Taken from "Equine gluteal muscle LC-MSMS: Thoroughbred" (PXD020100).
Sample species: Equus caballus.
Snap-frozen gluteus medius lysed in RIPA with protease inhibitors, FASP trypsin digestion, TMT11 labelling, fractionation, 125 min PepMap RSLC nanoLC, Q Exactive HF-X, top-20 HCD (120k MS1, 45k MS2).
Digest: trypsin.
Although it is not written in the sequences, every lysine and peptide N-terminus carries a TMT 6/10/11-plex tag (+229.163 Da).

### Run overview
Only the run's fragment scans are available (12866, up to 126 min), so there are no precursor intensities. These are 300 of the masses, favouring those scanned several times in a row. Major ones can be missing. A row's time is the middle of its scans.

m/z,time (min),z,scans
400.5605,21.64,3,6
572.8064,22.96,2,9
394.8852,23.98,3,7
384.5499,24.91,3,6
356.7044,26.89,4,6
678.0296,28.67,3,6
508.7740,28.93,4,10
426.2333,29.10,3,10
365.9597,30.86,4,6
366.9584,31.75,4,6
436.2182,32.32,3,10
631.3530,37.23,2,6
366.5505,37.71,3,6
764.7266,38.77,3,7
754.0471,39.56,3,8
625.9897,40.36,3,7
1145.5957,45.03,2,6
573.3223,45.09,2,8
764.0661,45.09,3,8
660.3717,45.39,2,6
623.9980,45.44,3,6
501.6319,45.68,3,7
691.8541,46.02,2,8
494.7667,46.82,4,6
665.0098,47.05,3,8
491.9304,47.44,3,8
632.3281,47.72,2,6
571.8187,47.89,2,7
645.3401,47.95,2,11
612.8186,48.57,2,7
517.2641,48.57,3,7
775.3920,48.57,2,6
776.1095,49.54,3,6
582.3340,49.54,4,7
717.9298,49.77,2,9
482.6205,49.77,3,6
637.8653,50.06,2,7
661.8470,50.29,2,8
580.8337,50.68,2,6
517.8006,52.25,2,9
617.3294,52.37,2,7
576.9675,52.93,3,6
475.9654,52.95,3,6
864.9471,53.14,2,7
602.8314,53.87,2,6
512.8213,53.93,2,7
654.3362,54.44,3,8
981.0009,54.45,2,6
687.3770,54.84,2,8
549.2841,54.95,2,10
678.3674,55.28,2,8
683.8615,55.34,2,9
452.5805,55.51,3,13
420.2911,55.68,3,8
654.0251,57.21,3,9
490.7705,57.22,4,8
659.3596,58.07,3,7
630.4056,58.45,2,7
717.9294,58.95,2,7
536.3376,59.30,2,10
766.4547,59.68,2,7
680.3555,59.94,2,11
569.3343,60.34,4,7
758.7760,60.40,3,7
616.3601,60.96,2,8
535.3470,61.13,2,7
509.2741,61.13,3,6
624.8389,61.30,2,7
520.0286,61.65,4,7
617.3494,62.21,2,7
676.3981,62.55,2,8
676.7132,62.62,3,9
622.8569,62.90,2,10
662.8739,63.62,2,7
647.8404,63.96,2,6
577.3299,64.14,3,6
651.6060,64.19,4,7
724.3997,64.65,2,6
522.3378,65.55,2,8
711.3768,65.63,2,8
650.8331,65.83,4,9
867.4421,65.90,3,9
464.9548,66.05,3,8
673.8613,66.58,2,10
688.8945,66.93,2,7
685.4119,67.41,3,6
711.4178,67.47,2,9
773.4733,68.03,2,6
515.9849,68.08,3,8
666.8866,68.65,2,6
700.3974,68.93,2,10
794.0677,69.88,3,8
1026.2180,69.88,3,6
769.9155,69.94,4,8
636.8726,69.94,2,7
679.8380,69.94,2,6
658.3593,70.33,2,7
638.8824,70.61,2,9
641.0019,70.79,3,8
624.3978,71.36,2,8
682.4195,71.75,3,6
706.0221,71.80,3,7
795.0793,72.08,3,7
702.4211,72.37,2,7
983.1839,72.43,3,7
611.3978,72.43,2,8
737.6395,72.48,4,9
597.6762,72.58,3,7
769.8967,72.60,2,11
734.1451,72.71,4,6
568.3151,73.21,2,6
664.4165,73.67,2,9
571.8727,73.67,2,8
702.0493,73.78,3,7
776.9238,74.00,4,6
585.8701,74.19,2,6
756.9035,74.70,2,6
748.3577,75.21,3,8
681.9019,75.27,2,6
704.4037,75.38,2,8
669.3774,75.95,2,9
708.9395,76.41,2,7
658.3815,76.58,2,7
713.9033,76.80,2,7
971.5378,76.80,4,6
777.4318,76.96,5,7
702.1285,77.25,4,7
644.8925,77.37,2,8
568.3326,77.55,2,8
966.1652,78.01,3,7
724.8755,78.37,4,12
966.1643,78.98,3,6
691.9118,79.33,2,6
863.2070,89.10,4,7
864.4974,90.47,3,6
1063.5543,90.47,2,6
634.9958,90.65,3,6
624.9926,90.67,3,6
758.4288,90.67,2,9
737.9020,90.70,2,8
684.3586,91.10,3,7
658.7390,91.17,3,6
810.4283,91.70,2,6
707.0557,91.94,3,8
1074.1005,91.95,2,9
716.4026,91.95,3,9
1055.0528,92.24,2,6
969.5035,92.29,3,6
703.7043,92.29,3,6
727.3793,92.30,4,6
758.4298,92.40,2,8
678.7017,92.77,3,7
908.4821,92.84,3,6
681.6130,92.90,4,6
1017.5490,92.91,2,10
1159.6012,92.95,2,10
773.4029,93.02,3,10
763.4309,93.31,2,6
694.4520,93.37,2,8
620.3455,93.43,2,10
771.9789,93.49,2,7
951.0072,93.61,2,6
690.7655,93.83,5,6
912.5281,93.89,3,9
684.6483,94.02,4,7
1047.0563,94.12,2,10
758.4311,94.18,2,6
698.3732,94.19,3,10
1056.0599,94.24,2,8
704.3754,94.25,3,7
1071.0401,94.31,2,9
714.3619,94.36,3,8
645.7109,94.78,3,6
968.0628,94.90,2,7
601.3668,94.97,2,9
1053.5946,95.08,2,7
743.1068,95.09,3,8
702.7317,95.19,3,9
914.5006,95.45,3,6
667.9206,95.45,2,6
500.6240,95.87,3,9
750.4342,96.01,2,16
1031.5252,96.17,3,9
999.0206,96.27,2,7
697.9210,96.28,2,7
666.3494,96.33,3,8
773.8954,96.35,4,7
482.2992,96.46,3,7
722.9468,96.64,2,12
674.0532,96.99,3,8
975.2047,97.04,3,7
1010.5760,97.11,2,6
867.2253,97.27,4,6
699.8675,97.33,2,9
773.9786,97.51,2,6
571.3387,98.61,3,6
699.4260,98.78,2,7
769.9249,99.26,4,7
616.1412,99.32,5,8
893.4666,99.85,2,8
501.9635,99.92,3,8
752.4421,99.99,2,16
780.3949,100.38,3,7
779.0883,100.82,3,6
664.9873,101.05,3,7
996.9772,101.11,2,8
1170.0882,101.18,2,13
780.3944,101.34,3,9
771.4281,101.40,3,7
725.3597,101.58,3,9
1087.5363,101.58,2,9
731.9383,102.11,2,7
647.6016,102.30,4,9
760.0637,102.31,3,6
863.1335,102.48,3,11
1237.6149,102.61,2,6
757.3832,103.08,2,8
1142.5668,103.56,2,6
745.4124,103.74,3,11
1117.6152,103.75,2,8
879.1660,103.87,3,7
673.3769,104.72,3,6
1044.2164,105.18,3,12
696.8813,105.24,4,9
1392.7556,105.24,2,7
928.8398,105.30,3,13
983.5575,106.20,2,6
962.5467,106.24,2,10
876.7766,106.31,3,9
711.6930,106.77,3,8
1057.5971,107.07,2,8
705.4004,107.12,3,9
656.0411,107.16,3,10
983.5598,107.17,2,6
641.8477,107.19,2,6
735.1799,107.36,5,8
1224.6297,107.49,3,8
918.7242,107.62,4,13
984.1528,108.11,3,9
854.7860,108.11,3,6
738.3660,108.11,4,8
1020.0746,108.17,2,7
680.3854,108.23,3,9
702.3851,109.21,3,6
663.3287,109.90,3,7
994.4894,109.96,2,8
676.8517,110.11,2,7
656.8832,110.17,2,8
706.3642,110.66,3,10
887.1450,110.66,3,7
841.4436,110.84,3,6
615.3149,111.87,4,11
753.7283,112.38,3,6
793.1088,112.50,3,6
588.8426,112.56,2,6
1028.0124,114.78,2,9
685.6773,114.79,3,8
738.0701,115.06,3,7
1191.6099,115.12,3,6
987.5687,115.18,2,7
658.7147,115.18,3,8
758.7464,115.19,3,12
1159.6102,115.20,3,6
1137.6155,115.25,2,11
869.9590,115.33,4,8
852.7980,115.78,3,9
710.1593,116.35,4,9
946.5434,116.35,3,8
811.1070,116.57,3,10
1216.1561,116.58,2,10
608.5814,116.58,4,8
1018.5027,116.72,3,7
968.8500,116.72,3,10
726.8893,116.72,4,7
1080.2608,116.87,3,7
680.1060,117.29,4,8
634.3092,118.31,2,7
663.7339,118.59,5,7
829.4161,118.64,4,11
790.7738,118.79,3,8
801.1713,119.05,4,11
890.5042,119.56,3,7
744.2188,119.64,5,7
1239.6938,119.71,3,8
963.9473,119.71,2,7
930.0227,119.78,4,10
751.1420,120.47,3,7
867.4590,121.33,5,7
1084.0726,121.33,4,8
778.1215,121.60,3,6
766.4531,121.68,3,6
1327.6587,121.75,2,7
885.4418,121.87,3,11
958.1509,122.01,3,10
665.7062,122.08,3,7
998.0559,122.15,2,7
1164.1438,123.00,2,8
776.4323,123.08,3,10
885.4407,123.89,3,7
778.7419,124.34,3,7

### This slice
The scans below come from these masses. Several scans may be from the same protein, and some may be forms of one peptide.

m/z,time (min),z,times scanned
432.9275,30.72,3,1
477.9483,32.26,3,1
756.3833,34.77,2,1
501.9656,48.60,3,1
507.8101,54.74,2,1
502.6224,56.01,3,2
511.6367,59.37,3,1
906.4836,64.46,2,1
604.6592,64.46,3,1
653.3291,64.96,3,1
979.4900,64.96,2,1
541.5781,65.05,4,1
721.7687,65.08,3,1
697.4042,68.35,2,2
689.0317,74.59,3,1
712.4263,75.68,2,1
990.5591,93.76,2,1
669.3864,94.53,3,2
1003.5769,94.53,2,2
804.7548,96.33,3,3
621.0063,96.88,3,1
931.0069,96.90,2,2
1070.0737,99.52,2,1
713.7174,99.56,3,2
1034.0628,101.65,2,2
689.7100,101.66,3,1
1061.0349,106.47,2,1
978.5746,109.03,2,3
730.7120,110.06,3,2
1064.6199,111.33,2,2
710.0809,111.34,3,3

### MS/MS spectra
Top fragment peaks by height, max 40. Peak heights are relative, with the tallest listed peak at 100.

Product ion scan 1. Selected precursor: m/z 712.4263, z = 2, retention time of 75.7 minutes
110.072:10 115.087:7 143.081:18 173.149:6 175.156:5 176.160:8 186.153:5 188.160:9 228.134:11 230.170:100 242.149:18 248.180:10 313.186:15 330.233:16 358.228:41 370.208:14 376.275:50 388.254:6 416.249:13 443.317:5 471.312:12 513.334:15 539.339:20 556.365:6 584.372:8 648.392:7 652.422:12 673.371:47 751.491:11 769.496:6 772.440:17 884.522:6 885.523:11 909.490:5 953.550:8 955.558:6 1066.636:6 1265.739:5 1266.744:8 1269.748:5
Peptide: QISDVLYK
Certainty: 99%
Fragment ions: cleaved tag = 230.170 | a1 = 330.233 | b1 = 358.228 | y1 = 376.275 | a2 = 443.317 | b2 = 471.312 | y2 = 539.339 | y3 = 652.422 | b4 = 673.371 | y4 = 751.491 | b5 = 772.440 | b6 = 885.523 | y6 = 953.550 | y7 = 1066.636

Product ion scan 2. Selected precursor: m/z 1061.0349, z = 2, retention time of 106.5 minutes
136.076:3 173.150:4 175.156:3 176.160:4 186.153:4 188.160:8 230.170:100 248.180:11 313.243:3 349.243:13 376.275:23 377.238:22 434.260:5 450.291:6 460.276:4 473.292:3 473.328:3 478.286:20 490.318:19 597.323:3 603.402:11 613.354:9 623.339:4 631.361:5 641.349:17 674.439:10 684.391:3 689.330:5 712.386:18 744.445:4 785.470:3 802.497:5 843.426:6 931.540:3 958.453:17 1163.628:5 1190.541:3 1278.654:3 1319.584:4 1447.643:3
Peptide: FTYAMDTMEQALNK
Certainty: 99%
Fragment ions: imm Y = 136.076 | cleaved tag = 230.170 | a1 = 349.243 | y1 = 376.275 | b1 = 377.238 | a2 = 450.291 | b2-H2O = 460.276 | y2-NH3 = 473.292 | b2 = 478.286 | y2 = 490.318 | y3 = 603.402 | a3 = 613.354 | b3-H2O = 623.339 | b3 = 641.349 | y4 = 674.439 | a4 = 684.391 | b4 = 712.386 | y5-NH3 = 785.470 | y5 = 802.497 | b5 = 843.426 | y6 = 931.540 | b6 = 958.453 | y8 = 1163.628 | b8 = 1190.541 | y9 = 1278.654 | b9 = 1319.584 | b10 = 1447.643

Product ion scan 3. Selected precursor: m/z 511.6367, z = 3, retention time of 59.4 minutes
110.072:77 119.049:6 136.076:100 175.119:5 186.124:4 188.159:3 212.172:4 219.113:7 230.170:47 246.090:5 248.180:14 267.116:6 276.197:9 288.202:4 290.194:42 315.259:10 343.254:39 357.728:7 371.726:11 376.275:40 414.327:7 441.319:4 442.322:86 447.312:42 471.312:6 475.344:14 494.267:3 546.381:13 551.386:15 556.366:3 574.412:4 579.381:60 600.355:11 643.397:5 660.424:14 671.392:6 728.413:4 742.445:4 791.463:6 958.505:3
Peptide: LVHYMNVAK
Certainty: 99%
Fragment ions: imm H = 110.072 | imm Y = 136.076 | cleaved tag = 230.170 | internal MN = 246.090 | b3 2+ = 290.194 | a1 = 315.259 | b1 = 343.254 | b4 2+ = 371.726 | y1 = 376.275 | a2 = 414.327 | b2 = 442.322 | y2 = 447.312 | b6 2+ = 494.267 | y3 = 546.381 | a3 = 551.386 | b3 = 579.381 | y4-NH3 = 643.397 | y4 = 660.424 | b4 = 742.445 | y5 = 791.463
Probably co-isolated: IQEAGTEVVK/3 at m/z 511.31, with b2 = 471.312 | y2 = 475.344 | y3 = 574.412 | b3 = 600.355 | b4 = 671.392 | b5 = 728.413 | b7 = 958.505

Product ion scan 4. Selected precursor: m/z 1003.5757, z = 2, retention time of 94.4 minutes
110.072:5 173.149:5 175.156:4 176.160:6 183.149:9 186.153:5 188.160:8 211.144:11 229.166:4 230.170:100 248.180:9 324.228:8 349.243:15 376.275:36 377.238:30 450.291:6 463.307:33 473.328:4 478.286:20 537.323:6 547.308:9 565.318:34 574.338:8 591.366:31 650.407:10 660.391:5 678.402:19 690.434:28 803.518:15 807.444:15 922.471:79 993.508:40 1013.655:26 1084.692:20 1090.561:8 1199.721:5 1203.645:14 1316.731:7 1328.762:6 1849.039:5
Peptide: FTSIEDAPIIVQSK
Certainty: 99%
Fragment ions: internal PI-CO = 183.149 | internal PI = 211.144 | cleaved tag = 230.170 | internal PII = 324.228 | a1 = 349.243 | y1 = 376.275 | b1 = 377.238 | a2 = 450.291 | y2 = 463.307 | b2 = 478.286 | a3 = 537.323 | b3-H2O = 547.308 | b3 = 565.318 | y3-NH3 = 574.338 | y3 = 591.366 | a4 = 650.407 | b4-H2O = 660.391 | b4 = 678.402 | y4 = 690.434 | y5 = 803.518 | b5 = 807.444 | b6 = 922.471 | b7 = 993.508 | y7 = 1013.655 | y8 = 1084.692 | b8 = 1090.561 | y9 = 1199.721 | b9 = 1203.645 | b10 = 1316.731 | y10 = 1328.762

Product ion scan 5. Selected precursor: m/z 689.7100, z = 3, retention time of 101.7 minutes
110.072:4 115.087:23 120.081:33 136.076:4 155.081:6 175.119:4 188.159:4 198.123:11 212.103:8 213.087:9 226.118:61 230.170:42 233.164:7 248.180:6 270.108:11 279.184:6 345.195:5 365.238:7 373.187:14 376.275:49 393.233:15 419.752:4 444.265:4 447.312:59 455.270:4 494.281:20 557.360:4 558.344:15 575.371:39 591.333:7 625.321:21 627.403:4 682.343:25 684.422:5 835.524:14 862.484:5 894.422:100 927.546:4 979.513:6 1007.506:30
Peptide: YTMGPDLPQFLQAK
Certainty: 99%
Fragment ions: imm F = 120.081 | imm Y = 136.076 | internal GP = 155.081 | internal PQ-CO = 198.123 | internal PD = 213.087 | internal PQ = 226.118 | cleaved tag = 230.170 | internal GPD = 270.108 | a1 = 365.238 | internal PQF = 373.187 | y1 = 376.275 | b1 = 393.233 | y2 = 447.312 | b2 = 494.281 | y3-H2O = 557.360 | y3-NH3 = 558.344 | y3 = 575.371 | b3 = 625.321 | b4 = 682.343 | y5 = 835.524 | b6 = 894.422 | a7 = 979.513 | b7 = 1007.506

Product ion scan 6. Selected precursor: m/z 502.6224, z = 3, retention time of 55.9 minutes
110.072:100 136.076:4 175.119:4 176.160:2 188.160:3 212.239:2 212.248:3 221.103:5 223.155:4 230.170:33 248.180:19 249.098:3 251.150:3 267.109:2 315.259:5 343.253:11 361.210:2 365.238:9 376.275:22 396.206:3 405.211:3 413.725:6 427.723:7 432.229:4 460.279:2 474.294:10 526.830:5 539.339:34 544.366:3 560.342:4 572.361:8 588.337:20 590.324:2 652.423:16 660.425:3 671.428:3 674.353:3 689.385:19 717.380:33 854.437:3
Peptide: IMNEHLYK
Certainty: 99%
Fragment ions: imm H = 110.072 | imm Y = 136.076 | internal HL-CO = 223.155 | cleaved tag = 230.170 | internal EH-H2O = 249.098 | internal HL = 251.150 | internal EH = 267.109 | a1 = 315.259 | b1 = 343.253 | y1 = 376.275 | b5 2+ = 427.723 | b2 = 474.294 | y2 = 539.339 | a3 = 560.342 | b3 = 588.337 | y3 = 652.423 | a4 = 689.385 | b4 = 717.380 | b5 = 854.437

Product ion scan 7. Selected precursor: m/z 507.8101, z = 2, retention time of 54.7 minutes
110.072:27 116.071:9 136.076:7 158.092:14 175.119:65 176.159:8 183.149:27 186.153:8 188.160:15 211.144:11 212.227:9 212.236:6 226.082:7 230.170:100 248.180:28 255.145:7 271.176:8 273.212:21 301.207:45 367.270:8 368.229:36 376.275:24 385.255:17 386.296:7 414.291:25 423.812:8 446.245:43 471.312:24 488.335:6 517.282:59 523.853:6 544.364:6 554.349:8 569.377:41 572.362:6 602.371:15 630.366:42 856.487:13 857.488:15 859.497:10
Peptide: TDAIPIR
Certainty: 99%
Fragment ions: y1-NH3 = 158.092 | y1 = 175.119 | cleaved tag = 230.170 | y2-NH3 = 271.176 | y3-NH3 = 368.229 | y3 = 385.255 | b2 = 446.245 | b3 = 517.282 | y5 = 569.377 | a4 = 602.371 | b4 = 630.366

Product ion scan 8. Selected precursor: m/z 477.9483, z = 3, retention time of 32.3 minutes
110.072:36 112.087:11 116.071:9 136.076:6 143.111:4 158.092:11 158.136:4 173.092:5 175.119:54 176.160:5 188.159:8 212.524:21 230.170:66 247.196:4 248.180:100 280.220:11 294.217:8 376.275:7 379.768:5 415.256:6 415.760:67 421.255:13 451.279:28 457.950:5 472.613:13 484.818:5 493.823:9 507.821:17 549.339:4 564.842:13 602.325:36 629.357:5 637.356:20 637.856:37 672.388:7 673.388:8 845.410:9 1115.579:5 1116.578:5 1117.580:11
Peptide: KAGDALNER
Certainty: 99%
Fragment ions: imm R-NH3 = 112.087 | y1-NH3 = 158.092 | y1 = 175.119 | cleaved tag = 230.170 | b1 2+ = 294.217 | b4 2+ = 415.760 | b5 2+ = 451.279 | b6 2+ = 507.821 | b7 2+ = 564.842 | y5 = 602.325 | b8 2+ = 629.357 | y8 = 845.410

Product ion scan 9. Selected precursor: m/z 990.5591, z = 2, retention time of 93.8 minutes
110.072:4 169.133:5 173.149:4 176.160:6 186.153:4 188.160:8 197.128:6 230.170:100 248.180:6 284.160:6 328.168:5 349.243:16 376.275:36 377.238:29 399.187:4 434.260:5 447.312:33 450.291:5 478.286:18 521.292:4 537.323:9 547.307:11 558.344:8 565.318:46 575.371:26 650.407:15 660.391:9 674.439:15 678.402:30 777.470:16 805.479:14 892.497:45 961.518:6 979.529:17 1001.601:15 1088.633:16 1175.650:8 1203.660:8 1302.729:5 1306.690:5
Peptide: FTSIVDSPVMVQAK
Certainty: 99%
Fragment ions: internal PV-CO = 169.133 | internal PV = 197.128 | cleaved tag = 230.170 | internal SPV = 284.160 | internal PVM = 328.168 | a1 = 349.243 | y1 = 376.275 | b1 = 377.238 | internal VDSP = 399.187 | y2 = 447.312 | a2 = 450.291 | b2 = 478.286 | a3 = 537.323 | b3-H2O = 547.307 | y3-NH3 = 558.344 | b3 = 565.318 | y3 = 575.371 | a4 = 650.407 | b4-H2O = 660.391 | y4 = 674.439 | b4 = 678.402 | b5 = 777.470 | y5 = 805.479 | b6 = 892.497 | b7-H2O = 961.518 | b7 = 979.529 | y7 = 1001.601 | y8 = 1088.633 | b9 = 1175.650 | y9 = 1203.660 | y10 = 1302.729 | b10 = 1306.690

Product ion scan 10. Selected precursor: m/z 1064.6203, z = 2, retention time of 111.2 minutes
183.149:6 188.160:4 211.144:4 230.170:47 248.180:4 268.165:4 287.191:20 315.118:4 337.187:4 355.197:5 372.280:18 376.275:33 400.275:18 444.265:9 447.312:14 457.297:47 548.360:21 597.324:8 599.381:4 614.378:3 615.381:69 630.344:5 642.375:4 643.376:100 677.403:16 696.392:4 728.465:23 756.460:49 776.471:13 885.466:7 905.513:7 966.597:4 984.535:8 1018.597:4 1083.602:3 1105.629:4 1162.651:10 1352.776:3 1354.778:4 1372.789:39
Peptide: GIGWIPLGSLEVETAK
Certainty: 99%
Fragment ions: internal IP-CO = 183.149 | internal IP = 211.144 | cleaved tag = 230.170 | internal PLG = 268.165 | b1 = 287.191 | internal PLGS = 355.197 | a2 = 372.280 | y1 = 376.275 | b2 = 400.275 | y2 = 447.312 | b3 = 457.297 | y3 = 548.360 | internal PLGSLE = 597.324 | a4 = 615.381 | b4 = 643.376 | y4 = 677.403 | a5 = 728.465 | b5 = 756.460 | y5 = 776.471 | y6 = 905.513 | b7 = 966.597 | y7 = 1018.597 | y8 = 1105.629 | y9 = 1162.651 | b11 = 1352.776 | y11-H2O = 1354.778 | y11 = 1372.789

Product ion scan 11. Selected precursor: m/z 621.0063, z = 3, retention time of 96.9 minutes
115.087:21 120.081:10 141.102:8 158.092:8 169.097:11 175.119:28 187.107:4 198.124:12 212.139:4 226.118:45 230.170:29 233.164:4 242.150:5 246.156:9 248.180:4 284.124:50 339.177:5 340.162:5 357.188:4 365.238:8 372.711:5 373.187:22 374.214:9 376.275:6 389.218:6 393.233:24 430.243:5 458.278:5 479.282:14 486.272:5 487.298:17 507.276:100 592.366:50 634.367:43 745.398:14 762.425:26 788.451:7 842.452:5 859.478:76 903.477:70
Peptide: YNLPADVPQFLQAR
Certainty: 99%
Fragment ions: imm F = 120.081 | internal PA-CO = 141.102 | y1-NH3 = 158.092 | internal PA = 169.097 | y1 = 175.119 | internal PQ-CO = 198.124 | internal PQ = 226.118 | cleaved tag = 230.170 | internal LQ = 242.150 | y2 = 246.156 | internal PAD = 284.124 | y3-NH3 = 357.188 | a1 = 365.238 | internal PQF = 373.187 | y3 = 374.214 | internal QFL = 389.218 | b1 = 393.233 | y7 2+ = 430.243 | a2 = 479.282 | internal PQFL = 486.272 | y4 = 487.298 | b2 = 507.276 | a3 = 592.366 | y5 = 634.367 | y6-NH3 = 745.398 | y6 = 762.425 | b5 = 788.451 | y7-NH3 = 842.452 | y7 = 859.478 | b6 = 903.477

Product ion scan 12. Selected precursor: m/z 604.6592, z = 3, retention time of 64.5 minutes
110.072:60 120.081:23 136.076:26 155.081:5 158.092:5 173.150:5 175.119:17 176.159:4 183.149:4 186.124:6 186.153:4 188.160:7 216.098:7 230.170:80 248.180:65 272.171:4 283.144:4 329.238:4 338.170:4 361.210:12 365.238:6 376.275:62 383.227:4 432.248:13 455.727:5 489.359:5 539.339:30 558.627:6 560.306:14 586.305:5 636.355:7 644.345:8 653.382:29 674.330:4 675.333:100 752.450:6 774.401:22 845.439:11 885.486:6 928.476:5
Peptide: MAQDVATNVNYK
Certainty: 99%
Fragment ions: imm Y = 136.076 | internal TN = 216.098 | cleaved tag = 230.170 | b1 = 361.210 | y1 = 376.275 | b2 = 432.248 | y2 = 539.339 | b3 = 560.306 | y3-NH3 = 636.355 | y3 = 653.382 | b4 = 675.333 | y4 = 752.450 | b5 = 774.401 | b6 = 845.439 | b7-H2O = 928.476

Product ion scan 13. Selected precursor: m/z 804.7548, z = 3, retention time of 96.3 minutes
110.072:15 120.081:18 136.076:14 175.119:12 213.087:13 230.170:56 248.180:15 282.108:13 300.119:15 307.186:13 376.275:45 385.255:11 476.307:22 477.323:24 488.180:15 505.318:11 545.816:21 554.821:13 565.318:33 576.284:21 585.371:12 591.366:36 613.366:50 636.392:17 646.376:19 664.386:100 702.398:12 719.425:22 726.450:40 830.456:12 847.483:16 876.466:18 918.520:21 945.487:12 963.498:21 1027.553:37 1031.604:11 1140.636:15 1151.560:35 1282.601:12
Peptide: FTSVPDSMGMVLAQQNTK
Certainty: 99%
Fragment ions: imm F = 120.081 | internal PD = 213.087 | cleaved tag = 230.170 | internal PDS-H2O = 282.108 | internal PDS = 300.119 | y1 = 376.275 | y2 = 477.323 | internal PDSMG = 488.180 | b3 = 565.318 | y3 = 591.366 | a4 = 636.392 | b4-H2O = 646.376 | b4 = 664.386 | y4-NH3 = 702.398 | y4 = 719.425 | y5-NH3 = 830.456 | y5 = 847.483 | b6 = 876.466 | y6 = 918.520 | b7-H2O = 945.487 | b7 = 963.498 | y7 = 1031.604 | b9 = 1151.560 | b10 = 1282.601

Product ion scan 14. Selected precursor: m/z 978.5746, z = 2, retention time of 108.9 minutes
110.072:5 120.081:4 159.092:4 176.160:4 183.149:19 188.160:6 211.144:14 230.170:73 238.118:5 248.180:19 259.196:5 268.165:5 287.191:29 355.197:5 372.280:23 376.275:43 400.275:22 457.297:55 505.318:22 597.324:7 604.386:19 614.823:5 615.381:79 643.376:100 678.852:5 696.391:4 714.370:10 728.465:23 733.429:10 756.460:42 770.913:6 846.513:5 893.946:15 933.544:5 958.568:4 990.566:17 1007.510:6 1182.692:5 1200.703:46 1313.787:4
Peptide: GIGWIPIGSLEVEK
Certainty: 99%
Fragment ions: imm W = 159.092 | internal IP-CO = 183.149 | internal IP = 211.144 | cleaved tag = 230.170 | a1 = 259.196 | internal PIG = 268.165 | b1 = 287.191 | internal PIGS = 355.197 | a2 = 372.280 | y1 = 376.275 | b2 = 400.275 | b3 = 457.297 | y2 = 505.318 | internal PIGSLE = 597.324 | y3 = 604.386 | a4 = 615.381 | b4 = 643.376 | a5 = 728.465 | y4 = 733.429 | b5 = 756.460 | y5 = 846.513 | y6 = 933.544 | y7 = 990.566 | y9-H2O = 1182.692 | y9 = 1200.703 | y10 = 1313.787

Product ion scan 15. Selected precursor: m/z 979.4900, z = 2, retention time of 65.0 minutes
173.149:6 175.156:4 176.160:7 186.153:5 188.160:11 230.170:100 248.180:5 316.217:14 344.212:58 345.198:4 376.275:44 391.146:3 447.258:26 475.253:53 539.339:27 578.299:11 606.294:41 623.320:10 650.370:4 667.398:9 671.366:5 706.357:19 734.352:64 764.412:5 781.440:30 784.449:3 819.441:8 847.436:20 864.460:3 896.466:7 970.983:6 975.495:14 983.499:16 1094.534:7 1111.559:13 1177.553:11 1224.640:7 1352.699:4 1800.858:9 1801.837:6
Peptide: NMMQIQSDNQYK
Certainty: 99%
Fragment ions: cleaved tag = 230.170 | a1 = 316.217 | b1 = 344.212 | y1 = 376.275 | internal MMQ = 391.146 | a2 = 447.258 | b2 = 475.253 | y2 = 539.339 | a3 = 578.299 | b3 = 606.294 | y3-NH3 = 650.370 | y3 = 667.398 | a4 = 706.357 | b4 = 734.352 | y4-NH3 = 764.412 | y4 = 781.440 | a5 = 819.441 | b5 = 847.436 | y5 = 896.466 | precursor-NH3 2+ = 970.983 | b6 = 975.495 | y6 = 983.499 | y7-NH3 = 1094.534 | y7 = 1111.559 | b8 = 1177.553 | y8 = 1224.640 | y9 = 1352.699

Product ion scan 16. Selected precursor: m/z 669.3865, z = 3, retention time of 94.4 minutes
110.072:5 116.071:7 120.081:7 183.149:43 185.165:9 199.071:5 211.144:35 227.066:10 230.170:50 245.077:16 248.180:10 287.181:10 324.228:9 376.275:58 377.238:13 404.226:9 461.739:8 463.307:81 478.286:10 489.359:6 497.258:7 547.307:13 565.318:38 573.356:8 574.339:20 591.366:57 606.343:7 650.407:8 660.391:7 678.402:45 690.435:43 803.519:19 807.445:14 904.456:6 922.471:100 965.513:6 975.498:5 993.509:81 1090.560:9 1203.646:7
The same neutral mass as scan 4, in a different charge state and at about the same time. Recurring here: scan 4's b7, b8, b9, y1, y2, y3, y4 and y5.
Peptide: FTSIEDAPIIVQSK
Certainty: 99%
Fragment ions: imm F = 120.081 | internal PI-CO = 183.149 | internal PI = 211.144 | internal ED-H2O = 227.066 | cleaved tag = 230.170 | internal ED = 245.077 | y3-H2O 2+ = 287.181 | internal PII = 324.228 | y1 = 376.275 | b1 = 377.238 | y2 = 463.307 | b2 = 478.286 | b3-H2O = 547.307 | b3 = 565.318 | y3-H2O = 573.356 | y3-NH3 = 574.339 | y3 = 591.366 | a4 = 650.407 | b4-H2O = 660.391 | b4 = 678.402 | y4 = 690.435 | y5 = 803.519 | b5 = 807.445 | b6-H2O = 904.456 | b6 = 922.471 | a7 = 965.513 | b7-H2O = 975.498 | b7 = 993.509 | b8 = 1090.560 | b9 = 1203.646

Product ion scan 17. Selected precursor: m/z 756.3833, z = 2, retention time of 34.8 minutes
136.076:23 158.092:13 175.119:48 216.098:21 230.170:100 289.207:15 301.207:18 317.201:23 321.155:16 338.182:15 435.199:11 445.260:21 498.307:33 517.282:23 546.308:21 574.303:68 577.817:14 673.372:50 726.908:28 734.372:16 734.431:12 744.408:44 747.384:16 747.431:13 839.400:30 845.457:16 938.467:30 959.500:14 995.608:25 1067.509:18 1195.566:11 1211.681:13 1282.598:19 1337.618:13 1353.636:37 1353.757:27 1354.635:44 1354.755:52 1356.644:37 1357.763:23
Peptide: SQEVATNTNYR
Certainty: 99%
Fragment ions: imm Y = 136.076 | y1-NH3 = 158.092 | y1 = 175.119 | internal TN = 216.098 | cleaved tag = 230.170 | a1 = 289.207 | b1 = 317.201 | y2-NH3 = 321.155 | y2 = 338.182 | y3-NH3 = 435.199 | b2 = 445.260 | a3 = 546.308 | b3 = 574.303 | b4 = 673.372 | b5 = 744.408 | precursor-H2O 2+ = 747.384 | y7 = 839.400 | b6 = 845.457 | y8 = 938.467 | b7 = 959.500 | y9 = 1067.509 | y10 = 1195.566

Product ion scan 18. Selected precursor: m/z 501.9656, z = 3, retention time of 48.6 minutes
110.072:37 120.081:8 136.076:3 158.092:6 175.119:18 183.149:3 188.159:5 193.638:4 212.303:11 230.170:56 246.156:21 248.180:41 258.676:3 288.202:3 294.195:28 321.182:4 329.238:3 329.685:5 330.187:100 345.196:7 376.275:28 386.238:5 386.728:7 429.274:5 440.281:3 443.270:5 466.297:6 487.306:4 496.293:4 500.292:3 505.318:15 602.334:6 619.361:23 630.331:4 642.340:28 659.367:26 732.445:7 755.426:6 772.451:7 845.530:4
Peptide: RASDILNEK
Certainty: 99%
Fragment ions: b1 2+ = 193.638 | cleaved tag = 230.170 | b4-H2O 2+ = 321.182 | b4 2+ = 330.187 | y1 = 376.275 | b5 2+ = 386.728 | b2-NH3 = 440.281 | b6 2+ = 443.270 | y2-H2O = 487.306 | precursor-NH3 3+ = 496.293 | b7 2+ = 500.292 | y2 = 505.318 | y3-NH3 = 602.334 | y3 = 619.361 | b4-NH3 = 642.340 | b4 = 659.367 | y4 = 732.445 | b5-NH3 = 755.426 | b5 = 772.451 | y5 = 845.530

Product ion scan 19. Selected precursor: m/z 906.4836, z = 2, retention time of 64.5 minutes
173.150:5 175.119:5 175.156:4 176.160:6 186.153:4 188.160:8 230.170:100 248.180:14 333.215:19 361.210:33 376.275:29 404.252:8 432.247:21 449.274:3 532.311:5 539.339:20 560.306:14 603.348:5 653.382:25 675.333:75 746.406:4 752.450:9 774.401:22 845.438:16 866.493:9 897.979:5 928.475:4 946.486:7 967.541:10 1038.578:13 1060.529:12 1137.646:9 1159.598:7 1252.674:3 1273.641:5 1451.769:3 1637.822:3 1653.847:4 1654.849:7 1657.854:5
Same neutral mass as scan 12, in a different charge state and at about the same time. Shared peaks include scan 12's b3, b4, b5, b6, y1, y2, y3 and y4.
Peptide: MAQDVATNVNYK
Certainty: 99%
Fragment ions: cleaved tag = 230.170 | a1 = 333.215 | b1 = 361.210 | y1 = 376.275 | a2 = 404.252 | b2 = 432.247 | a3 = 532.311 | y2 = 539.339 | b3 = 560.306 | y3 = 653.382 | b4 = 675.333 | a5 = 746.406 | y4 = 752.450 | b5 = 774.401 | b6 = 845.438 | y5 = 866.493 | precursor-NH3 2+ = 897.979 | b7-H2O = 928.475 | b7 = 946.486 | y6 = 967.541 | y7 = 1038.578 | b8 = 1060.529 | y8 = 1137.646 | b9 = 1159.598 | y9 = 1252.674 | b10 = 1273.641 | y11 = 1451.769

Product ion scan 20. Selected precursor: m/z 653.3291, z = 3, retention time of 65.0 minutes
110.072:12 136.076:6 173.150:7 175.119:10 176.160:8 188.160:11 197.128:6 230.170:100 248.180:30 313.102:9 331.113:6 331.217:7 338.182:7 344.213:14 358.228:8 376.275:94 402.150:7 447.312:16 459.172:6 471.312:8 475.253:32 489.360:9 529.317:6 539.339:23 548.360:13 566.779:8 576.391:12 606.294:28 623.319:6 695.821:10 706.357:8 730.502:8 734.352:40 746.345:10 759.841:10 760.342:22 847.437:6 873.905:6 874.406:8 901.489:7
The same neutral mass as scan 15, in a different charge state and at about the same time. Recurring here: scan 15's b1, b2, b3, b4, b5, y1 and y2.
Peptide: NMMQIQSDNQYK
Certainty: 99%
Fragment ions: imm Y = 136.076 | cleaved tag = 230.170 | b1 = 344.213 | y1 = 376.275 | b2 = 475.253 | y2 = 539.339 | b3 = 606.294 | a4 = 706.357 | b4 = 734.352 | b5 = 847.437

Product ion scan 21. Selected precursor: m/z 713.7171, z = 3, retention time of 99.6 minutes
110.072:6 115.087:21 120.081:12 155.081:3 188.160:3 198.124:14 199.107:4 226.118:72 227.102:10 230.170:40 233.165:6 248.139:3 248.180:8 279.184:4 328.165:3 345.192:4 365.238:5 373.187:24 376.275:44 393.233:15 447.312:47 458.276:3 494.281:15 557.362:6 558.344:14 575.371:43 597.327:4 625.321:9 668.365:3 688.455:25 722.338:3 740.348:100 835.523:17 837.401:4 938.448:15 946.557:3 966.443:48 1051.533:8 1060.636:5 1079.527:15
Peptide: YTMDPELPQFIQAK
Certainty: 99%
Fragment ions: imm F = 120.081 | internal PQ-CO = 198.124 | internal PE-CO = 199.107 | internal PQ = 226.118 | internal PE = 227.102 | cleaved tag = 230.170 | a1 = 365.238 | internal PQF = 373.187 | y1 = 376.275 | b1 = 393.233 | y2 = 447.312 | b2 = 494.281 | y3-H2O = 557.362 | y3-NH3 = 558.344 | y3 = 575.371 | a3 = 597.327 | b3 = 625.321 | y4 = 688.455 | b4-H2O = 722.338 | b4 = 740.348 | y5 = 835.523 | b5 = 837.401 | a6 = 938.448 | y6-NH3 = 946.557 | b6 = 966.443 | a7 = 1051.533 | y7 = 1060.636 | b7 = 1079.527

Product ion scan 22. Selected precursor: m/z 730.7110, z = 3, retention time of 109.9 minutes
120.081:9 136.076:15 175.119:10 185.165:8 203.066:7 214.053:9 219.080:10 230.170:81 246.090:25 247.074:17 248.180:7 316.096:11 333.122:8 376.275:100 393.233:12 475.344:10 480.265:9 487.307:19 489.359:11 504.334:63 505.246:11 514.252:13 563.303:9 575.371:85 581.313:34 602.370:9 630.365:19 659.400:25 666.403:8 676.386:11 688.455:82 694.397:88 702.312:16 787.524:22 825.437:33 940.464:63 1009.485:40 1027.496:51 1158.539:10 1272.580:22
Peptide: YSTLMDSMNMVLAQK
Certainty: 99%
Fragment ions: imm Y = 136.076 | internal DS = 203.066 | internal SM = 219.080 | cleaved tag = 230.170 | internal MN = 246.090 | internal MD = 247.074 | internal SMN = 333.122 | y1 = 376.275 | b1 = 393.233 | b2 = 480.265 | y2-NH3 = 487.307 | y2 = 504.334 | b3-H2O = 563.303 | y3 = 575.371 | b3 = 581.313 | a4 = 666.403 | b4-H2O = 676.386 | y4 = 688.455 | b4 = 694.397 | y5 = 787.524 | b5 = 825.437 | b6 = 940.464 | b7-H2O = 1009.485 | b7 = 1027.496 | b8 = 1158.539 | b9 = 1272.580

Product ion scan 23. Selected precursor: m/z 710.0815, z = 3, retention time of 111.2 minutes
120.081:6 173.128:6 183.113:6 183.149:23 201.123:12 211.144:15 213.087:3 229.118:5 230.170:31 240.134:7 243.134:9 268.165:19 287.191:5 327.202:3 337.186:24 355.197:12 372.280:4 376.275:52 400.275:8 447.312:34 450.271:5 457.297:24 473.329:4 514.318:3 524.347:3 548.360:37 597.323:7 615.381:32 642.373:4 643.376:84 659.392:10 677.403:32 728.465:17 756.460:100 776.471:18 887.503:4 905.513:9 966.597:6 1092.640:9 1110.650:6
The same neutral mass as scan 10, at another charge and at about the same time. The peaks in common include that scan's b5, b7, y1, y2, y3, y4, y5 and y6.
Peptide: GIGWIPLGSLEVETAK
Certainty: 99%
Fragment ions: internal SL-CO = 173.128 | internal SL-H2O = 183.113 | internal IP-CO = 183.149 | internal SL = 201.123 | internal IP = 211.144 | internal EV = 229.118 | cleaved tag = 230.170 | internal LE = 243.134 | internal PLG = 268.165 | b1 = 287.191 | internal PLGS = 355.197 | a2 = 372.280 | y1 = 376.275 | b2 = 400.275 | y2 = 447.312 | b3 = 457.297 | y3 = 548.360 | internal PLGSLE = 597.323 | a4 = 615.381 | b4 = 643.376 | y4-H2O = 659.392 | y4 = 677.403 | a5 = 728.465 | b5 = 756.460 | y5 = 776.471 | y6-H2O = 887.503 | y6 = 905.513 | b7 = 966.597 | b9-H2O = 1092.640 | b9 = 1110.650

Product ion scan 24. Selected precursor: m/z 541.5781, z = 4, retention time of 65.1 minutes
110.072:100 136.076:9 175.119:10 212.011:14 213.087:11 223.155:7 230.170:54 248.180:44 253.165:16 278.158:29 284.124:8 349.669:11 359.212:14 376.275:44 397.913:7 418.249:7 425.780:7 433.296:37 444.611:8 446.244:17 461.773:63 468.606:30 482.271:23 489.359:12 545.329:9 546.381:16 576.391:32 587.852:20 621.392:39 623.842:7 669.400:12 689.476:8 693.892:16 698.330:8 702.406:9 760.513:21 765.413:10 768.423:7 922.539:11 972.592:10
Peptide: KGYDLRPDAISIK
Certainty: 99%
Fragment ions: imm Y = 136.076 | internal PD = 213.087 | cleaved tag = 230.170 | internal PDA = 284.124 | y1 = 376.275 | b6 3+ = 397.913 | b4 2+ = 461.773 | b8 3+ = 468.606 | internal DLRP = 482.271 | y2 = 489.359 | y3 = 576.391 | b6-NH3 2+ = 587.852 | y9 2+ = 621.392 | y4 = 689.476 | b8-NH3 2+ = 693.892 | b8 2+ = 702.406 | y5 = 760.513 | b4 = 922.539 | y7 = 972.592

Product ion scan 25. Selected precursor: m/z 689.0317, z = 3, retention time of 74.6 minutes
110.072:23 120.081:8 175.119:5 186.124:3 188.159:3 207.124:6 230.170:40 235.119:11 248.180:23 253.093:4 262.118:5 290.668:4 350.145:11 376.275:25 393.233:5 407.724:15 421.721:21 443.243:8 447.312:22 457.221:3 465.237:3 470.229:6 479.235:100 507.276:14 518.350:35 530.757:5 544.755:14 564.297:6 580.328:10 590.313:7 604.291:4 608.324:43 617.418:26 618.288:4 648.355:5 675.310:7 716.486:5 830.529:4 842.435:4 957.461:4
Peptide: YNTPHDMFNVVAAK
Certainty: 99%
Fragment ions: imm H = 110.072 | imm F = 120.081 | internal PH-CO = 207.124 | cleaved tag = 230.170 | internal PH = 235.119 | internal HD = 253.093 | internal FN = 262.118 | internal PHD = 350.145 | y1 = 376.275 | b1 = 393.233 | b5 2+ = 421.721 | y2 = 447.312 | b6-H2O 2+ = 470.229 | b6 2+ = 479.235 | b2 = 507.276 | y3 = 518.350 | b7 2+ = 544.755 | a3 = 580.328 | b3-H2O = 590.313 | b3 = 608.324 | y4 = 617.418 | b8 2+ = 618.288 | b9 2+ = 675.310 | y5 = 716.486 | y6 = 830.529 | b5 = 842.435 | b6 = 957.461

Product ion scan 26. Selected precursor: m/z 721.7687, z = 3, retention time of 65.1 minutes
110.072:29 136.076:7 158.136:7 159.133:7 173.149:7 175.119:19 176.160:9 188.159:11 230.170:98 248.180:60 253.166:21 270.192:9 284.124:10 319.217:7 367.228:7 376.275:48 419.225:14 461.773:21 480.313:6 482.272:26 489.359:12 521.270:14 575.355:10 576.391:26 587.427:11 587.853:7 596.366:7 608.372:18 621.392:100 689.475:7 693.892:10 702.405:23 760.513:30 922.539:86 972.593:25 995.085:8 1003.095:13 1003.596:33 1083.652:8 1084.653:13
The same neutral mass as scan 24, at another charge and at about the same time. Recurring here: that scan's b8 2+, y1, y2, y3, y4, y5, y7 and y9 2+.
Peptide: KGYDLRPDAISIK
Certainty: 99%
Fragment ions: imm Y = 136.076 | cleaved tag = 230.170 | internal LR = 270.192 | internal PDA = 284.124 | y1 = 376.275 | b4 2+ = 461.773 | internal DLRP = 482.272 | y2 = 489.359 | y3 = 576.391 | b1 = 587.427 | b6-NH3 2+ = 587.853 | b6 2+ = 596.366 | y9 2+ = 621.392 | y4 = 689.475 | b8-NH3 2+ = 693.892 | b8 2+ = 702.405 | y5 = 760.513 | b4 = 922.539 | y7 = 972.593

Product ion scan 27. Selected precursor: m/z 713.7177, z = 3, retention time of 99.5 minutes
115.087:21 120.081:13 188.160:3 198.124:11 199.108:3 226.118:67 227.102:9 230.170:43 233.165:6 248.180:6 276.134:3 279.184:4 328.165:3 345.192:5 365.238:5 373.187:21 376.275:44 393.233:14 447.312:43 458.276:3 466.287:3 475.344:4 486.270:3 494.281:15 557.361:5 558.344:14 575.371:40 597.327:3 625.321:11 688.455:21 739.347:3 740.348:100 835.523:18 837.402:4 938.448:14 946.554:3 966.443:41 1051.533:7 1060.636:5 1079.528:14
Same precursor as scan 21 and at about the same time. The peaks in common include that scan's b6, b7, y1, y2, y3, y4, y5 and y7.
Peptide: YTMDPELPQFIQAK
Certainty: 99%
Fragment ions: imm F = 120.081 | internal PQ-CO = 198.124 | internal PE-CO = 199.108 | internal PQ = 226.118 | internal PE = 227.102 | cleaved tag = 230.170 | internal QF = 276.134 | a1 = 365.238 | internal PQF = 373.187 | y1 = 376.275 | b1 = 393.233 | y2 = 447.312 | a2 = 466.287 | internal LPQF = 486.270 | b2 = 494.281 | y3-H2O = 557.361 | y3-NH3 = 558.344 | y3 = 575.371 | a3 = 597.327 | b3 = 625.321 | y4 = 688.455 | b4 = 740.348 | y5 = 835.523 | b5 = 837.402 | a6 = 938.448 | y6-NH3 = 946.554 | b6 = 966.443 | a7 = 1051.533 | y7 = 1060.636 | b7 = 1079.528

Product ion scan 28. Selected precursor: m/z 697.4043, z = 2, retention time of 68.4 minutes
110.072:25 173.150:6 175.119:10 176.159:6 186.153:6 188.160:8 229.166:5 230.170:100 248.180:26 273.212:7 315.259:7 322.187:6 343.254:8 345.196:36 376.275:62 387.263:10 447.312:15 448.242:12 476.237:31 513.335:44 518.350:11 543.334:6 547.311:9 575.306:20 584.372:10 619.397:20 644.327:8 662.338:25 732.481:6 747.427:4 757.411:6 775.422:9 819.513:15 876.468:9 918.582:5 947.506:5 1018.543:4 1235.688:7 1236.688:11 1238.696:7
Peptide: DMVSITAAK
Certainty: 99%
Fragment ions: cleaved tag = 230.170 | b1 = 345.196 | y1 = 376.275 | y2 = 447.312 | a2 = 448.242 | b2 = 476.237 | y3 = 518.350 | a3 = 547.311 | b3 = 575.306 | y4 = 619.397 | b4-H2O = 644.327 | b4 = 662.338 | y5 = 732.481 | a5 = 747.427 | b5-H2O = 757.411 | b5 = 775.422 | y6 = 819.513 | b6 = 876.468 | y7 = 918.582 | b7 = 947.506 | b8 = 1018.543

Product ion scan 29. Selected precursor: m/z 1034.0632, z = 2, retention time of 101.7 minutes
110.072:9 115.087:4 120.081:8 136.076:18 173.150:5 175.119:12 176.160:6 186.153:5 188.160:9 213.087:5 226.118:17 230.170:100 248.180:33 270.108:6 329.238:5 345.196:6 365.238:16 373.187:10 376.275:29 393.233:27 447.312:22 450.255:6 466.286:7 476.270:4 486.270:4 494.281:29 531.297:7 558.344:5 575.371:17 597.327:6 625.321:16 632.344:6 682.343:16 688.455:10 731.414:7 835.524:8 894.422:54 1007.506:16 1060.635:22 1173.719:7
The same neutral mass as scan 5, at another charge and at about the same time. Recurring here: that scan's b3, b4, b6, b7, y1, y2, y3 and y5.
Peptide: YTMGPDLPQFLQAK
Certainty: 99%
Fragment ions: imm F = 120.081 | imm Y = 136.076 | internal PD = 213.087 | internal PQ = 226.118 | cleaved tag = 230.170 | internal GPD = 270.108 | a1 = 365.238 | internal PQF = 373.187 | y1 = 376.275 | b1 = 393.233 | y2 = 447.312 | a2 = 466.286 | b2-H2O = 476.270 | internal LPQF = 486.270 | b2 = 494.281 | y3-NH3 = 558.344 | y3 = 575.371 | a3 = 597.327 | b3 = 625.321 | b4 = 682.343 | y4 = 688.455 | y5 = 835.524 | b6 = 894.422 | b7 = 1007.506 | y7 = 1060.635 | y8 = 1173.719

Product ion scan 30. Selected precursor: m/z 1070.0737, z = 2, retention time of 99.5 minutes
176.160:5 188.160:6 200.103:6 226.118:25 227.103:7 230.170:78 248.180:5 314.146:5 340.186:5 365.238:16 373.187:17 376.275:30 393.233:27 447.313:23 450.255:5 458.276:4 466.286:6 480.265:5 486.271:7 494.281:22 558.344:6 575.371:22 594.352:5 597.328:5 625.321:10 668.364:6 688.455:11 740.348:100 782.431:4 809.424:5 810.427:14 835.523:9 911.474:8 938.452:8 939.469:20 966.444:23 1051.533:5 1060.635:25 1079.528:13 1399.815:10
Same neutral mass as scan 27, in a different charge state and at about the same time. Recurring here: scan 27's b6, b7, y1, y2, y3, y4, y5 and y7.
Peptide: YTMDPELPQFIQAK
Certainty: 99%
Fragment ions: internal QA = 200.103 | internal PQ = 226.118 | internal PE = 227.103 | cleaved tag = 230.170 | internal PEL = 340.186 | a1 = 365.238 | internal PQF = 373.187 | y1 = 376.275 | b1 = 393.233 | y2 = 447.313 | a2 = 466.286 | internal LPQF = 486.271 | b2 = 494.281 | y3-NH3 = 558.344 | y3 = 575.371 | a3 = 597.328 | b3 = 625.321 | y4 = 688.455 | b4 = 740.348 | y5 = 835.523 | a6 = 938.452 | b6 = 966.444 | a7 = 1051.533 | y7 = 1060.635 | b7 = 1079.528 | y10 = 1399.815

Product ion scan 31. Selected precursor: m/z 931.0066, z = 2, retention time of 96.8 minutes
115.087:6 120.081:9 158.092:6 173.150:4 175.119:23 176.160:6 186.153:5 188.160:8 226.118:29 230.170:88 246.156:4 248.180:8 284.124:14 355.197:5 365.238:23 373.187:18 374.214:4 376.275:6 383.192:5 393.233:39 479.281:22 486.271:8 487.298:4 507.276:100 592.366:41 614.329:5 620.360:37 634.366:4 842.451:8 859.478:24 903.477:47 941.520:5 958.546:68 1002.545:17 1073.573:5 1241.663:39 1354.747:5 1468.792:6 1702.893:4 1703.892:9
Same neutral mass as scan 11, at another charge and at about the same time. The peaks in common include that scan's b2, b6, y1, y2, y3, y4, y5 and y7.
Peptide: YNLPADVPQFLQAR
Certainty: 99%
Fragment ions: imm F = 120.081 | y1-NH3 = 158.092 | y1 = 175.119 | internal PQ = 226.118 | cleaved tag = 230.170 | y2 = 246.156 | internal PAD = 284.124 | a1 = 365.238 | internal PQF = 373.187 | y3 = 374.214 | internal PADV = 383.192 | b1 = 393.233 | a2 = 479.281 | internal PQFL = 486.271 | y4 = 487.298 | b2 = 507.276 | a3 = 592.366 | internal PQFLQ = 614.329 | b3 = 620.360 | y5 = 634.366 | y7-NH3 = 842.451 | y7 = 859.478 | b6 = 903.477 | y8-NH3 = 941.520 | y8 = 958.546 | b7 = 1002.545 | y9 = 1073.573 | y11 = 1241.663 | y12 = 1354.747 | y13 = 1468.792

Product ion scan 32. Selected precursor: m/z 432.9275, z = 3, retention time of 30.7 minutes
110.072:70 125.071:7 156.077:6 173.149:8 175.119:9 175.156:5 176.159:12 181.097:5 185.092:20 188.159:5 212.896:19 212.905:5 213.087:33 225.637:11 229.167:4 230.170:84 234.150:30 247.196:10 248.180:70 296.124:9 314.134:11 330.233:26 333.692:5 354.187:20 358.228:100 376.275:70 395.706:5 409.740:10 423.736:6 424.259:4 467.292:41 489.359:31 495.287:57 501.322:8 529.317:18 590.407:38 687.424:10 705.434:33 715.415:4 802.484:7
Peptide: QHPDTLK
Certainty: 50%
Lower-ranked matches: QHPDTIK, probability 50%
Fragment ions (best match): imm H = 110.072 | internal PD-CO = 185.092 | internal PD = 213.087 | cleaved tag = 230.170 | internal PDT-H2O = 296.124 | internal PDT = 314.134 | a1 = 330.233 | b4 2+ = 354.187 | b1 = 358.228 | y1 = 376.275 | b5-H2O 2+ = 395.706 | a2 = 467.292 | y2 = 489.359 | b2 = 495.287 | y3 = 590.407 | y4-H2O = 687.424 | y4 = 705.434 | y5 = 802.484

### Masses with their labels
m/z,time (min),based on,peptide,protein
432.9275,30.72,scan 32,QHPDTLK (I or L uncertain),NEB
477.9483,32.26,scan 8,KAGDALNER,NEB
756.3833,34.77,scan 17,SQEVATNTNYR,NEB
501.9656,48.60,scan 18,RASDILNEK,NEB
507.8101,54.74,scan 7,TDAIPIR,NEB
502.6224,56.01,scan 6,IMNEHLYK,NEB
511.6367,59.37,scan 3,LVHYMNVAK,NEB
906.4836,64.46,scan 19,MAQDVATNVNYK,NEB
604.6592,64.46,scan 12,MAQDVATNVNYK,NEB
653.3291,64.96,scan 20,NMMQIQSDNQYK,NEB
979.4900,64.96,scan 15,NMMQIQSDNQYK,NEB
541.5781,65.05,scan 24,KGYDLRPDAISIK,NEB
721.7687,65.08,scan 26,KGYDLRPDAISIK,NEB
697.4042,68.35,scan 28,DMVSITAAK,NEB
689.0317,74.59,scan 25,YNTPHDMFNVVAAK,NEB
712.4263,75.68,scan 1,QISDVLYK,NEB
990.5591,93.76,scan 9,FTSIVDSPVMVQAK,NEB
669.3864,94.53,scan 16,FTSIEDAPIIVQSK,NEB
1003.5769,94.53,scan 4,FTSIEDAPIIVQSK,NEB
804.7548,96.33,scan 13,FTSVPDSMGMVLAQQNTK,NEB
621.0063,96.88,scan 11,YNLPADVPQFLQAR,NEB
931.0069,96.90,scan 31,YNLPADVPQFLQAR,NEB
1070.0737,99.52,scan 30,YTMDPELPQFIQAK,NEB
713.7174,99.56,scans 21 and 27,YTMDPELPQFIQAK,NEB
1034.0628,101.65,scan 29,YTMGPDLPQFLQAK,NEB
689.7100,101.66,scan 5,YTMGPDLPQFLQAK,NEB
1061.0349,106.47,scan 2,FTYAMDTMEQALNK,NEB
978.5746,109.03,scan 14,GIGWIPIGSLEVEK,NEB
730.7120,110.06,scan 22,YSTLMDSMNMVLAQK,NEB
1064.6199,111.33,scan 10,GIGWIPLGSLEVETAK,NEB
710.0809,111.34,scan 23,GIGWIPLGSLEVETAK,NEB

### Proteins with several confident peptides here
- Scans 1, 2, 3, 4, 5, 6, 7, 8, 9, 10, 11, 12, 13, 14, 15, 16, 17, 18, 19, 20, 21, 22, 23, 24, 25, 26, 27, 28, 29, 30, 31 and 32: 23 peptides of Nebulin (NEB, F6U1P4). These scans cover residues 970-978, 982-1002, 1024-1037, 1064-1070, 1107-1115, 1133-1146, 1198-1211, 1233-1246, 1251-1258, 1268-1281, 1382-1402, 1442-1466, 1477-1494, 1512-1525, 1636-1646, 1721-1734, 1790-1802, 1910-1921, 1965-1979 and 1983-1990 of its 8067 residues.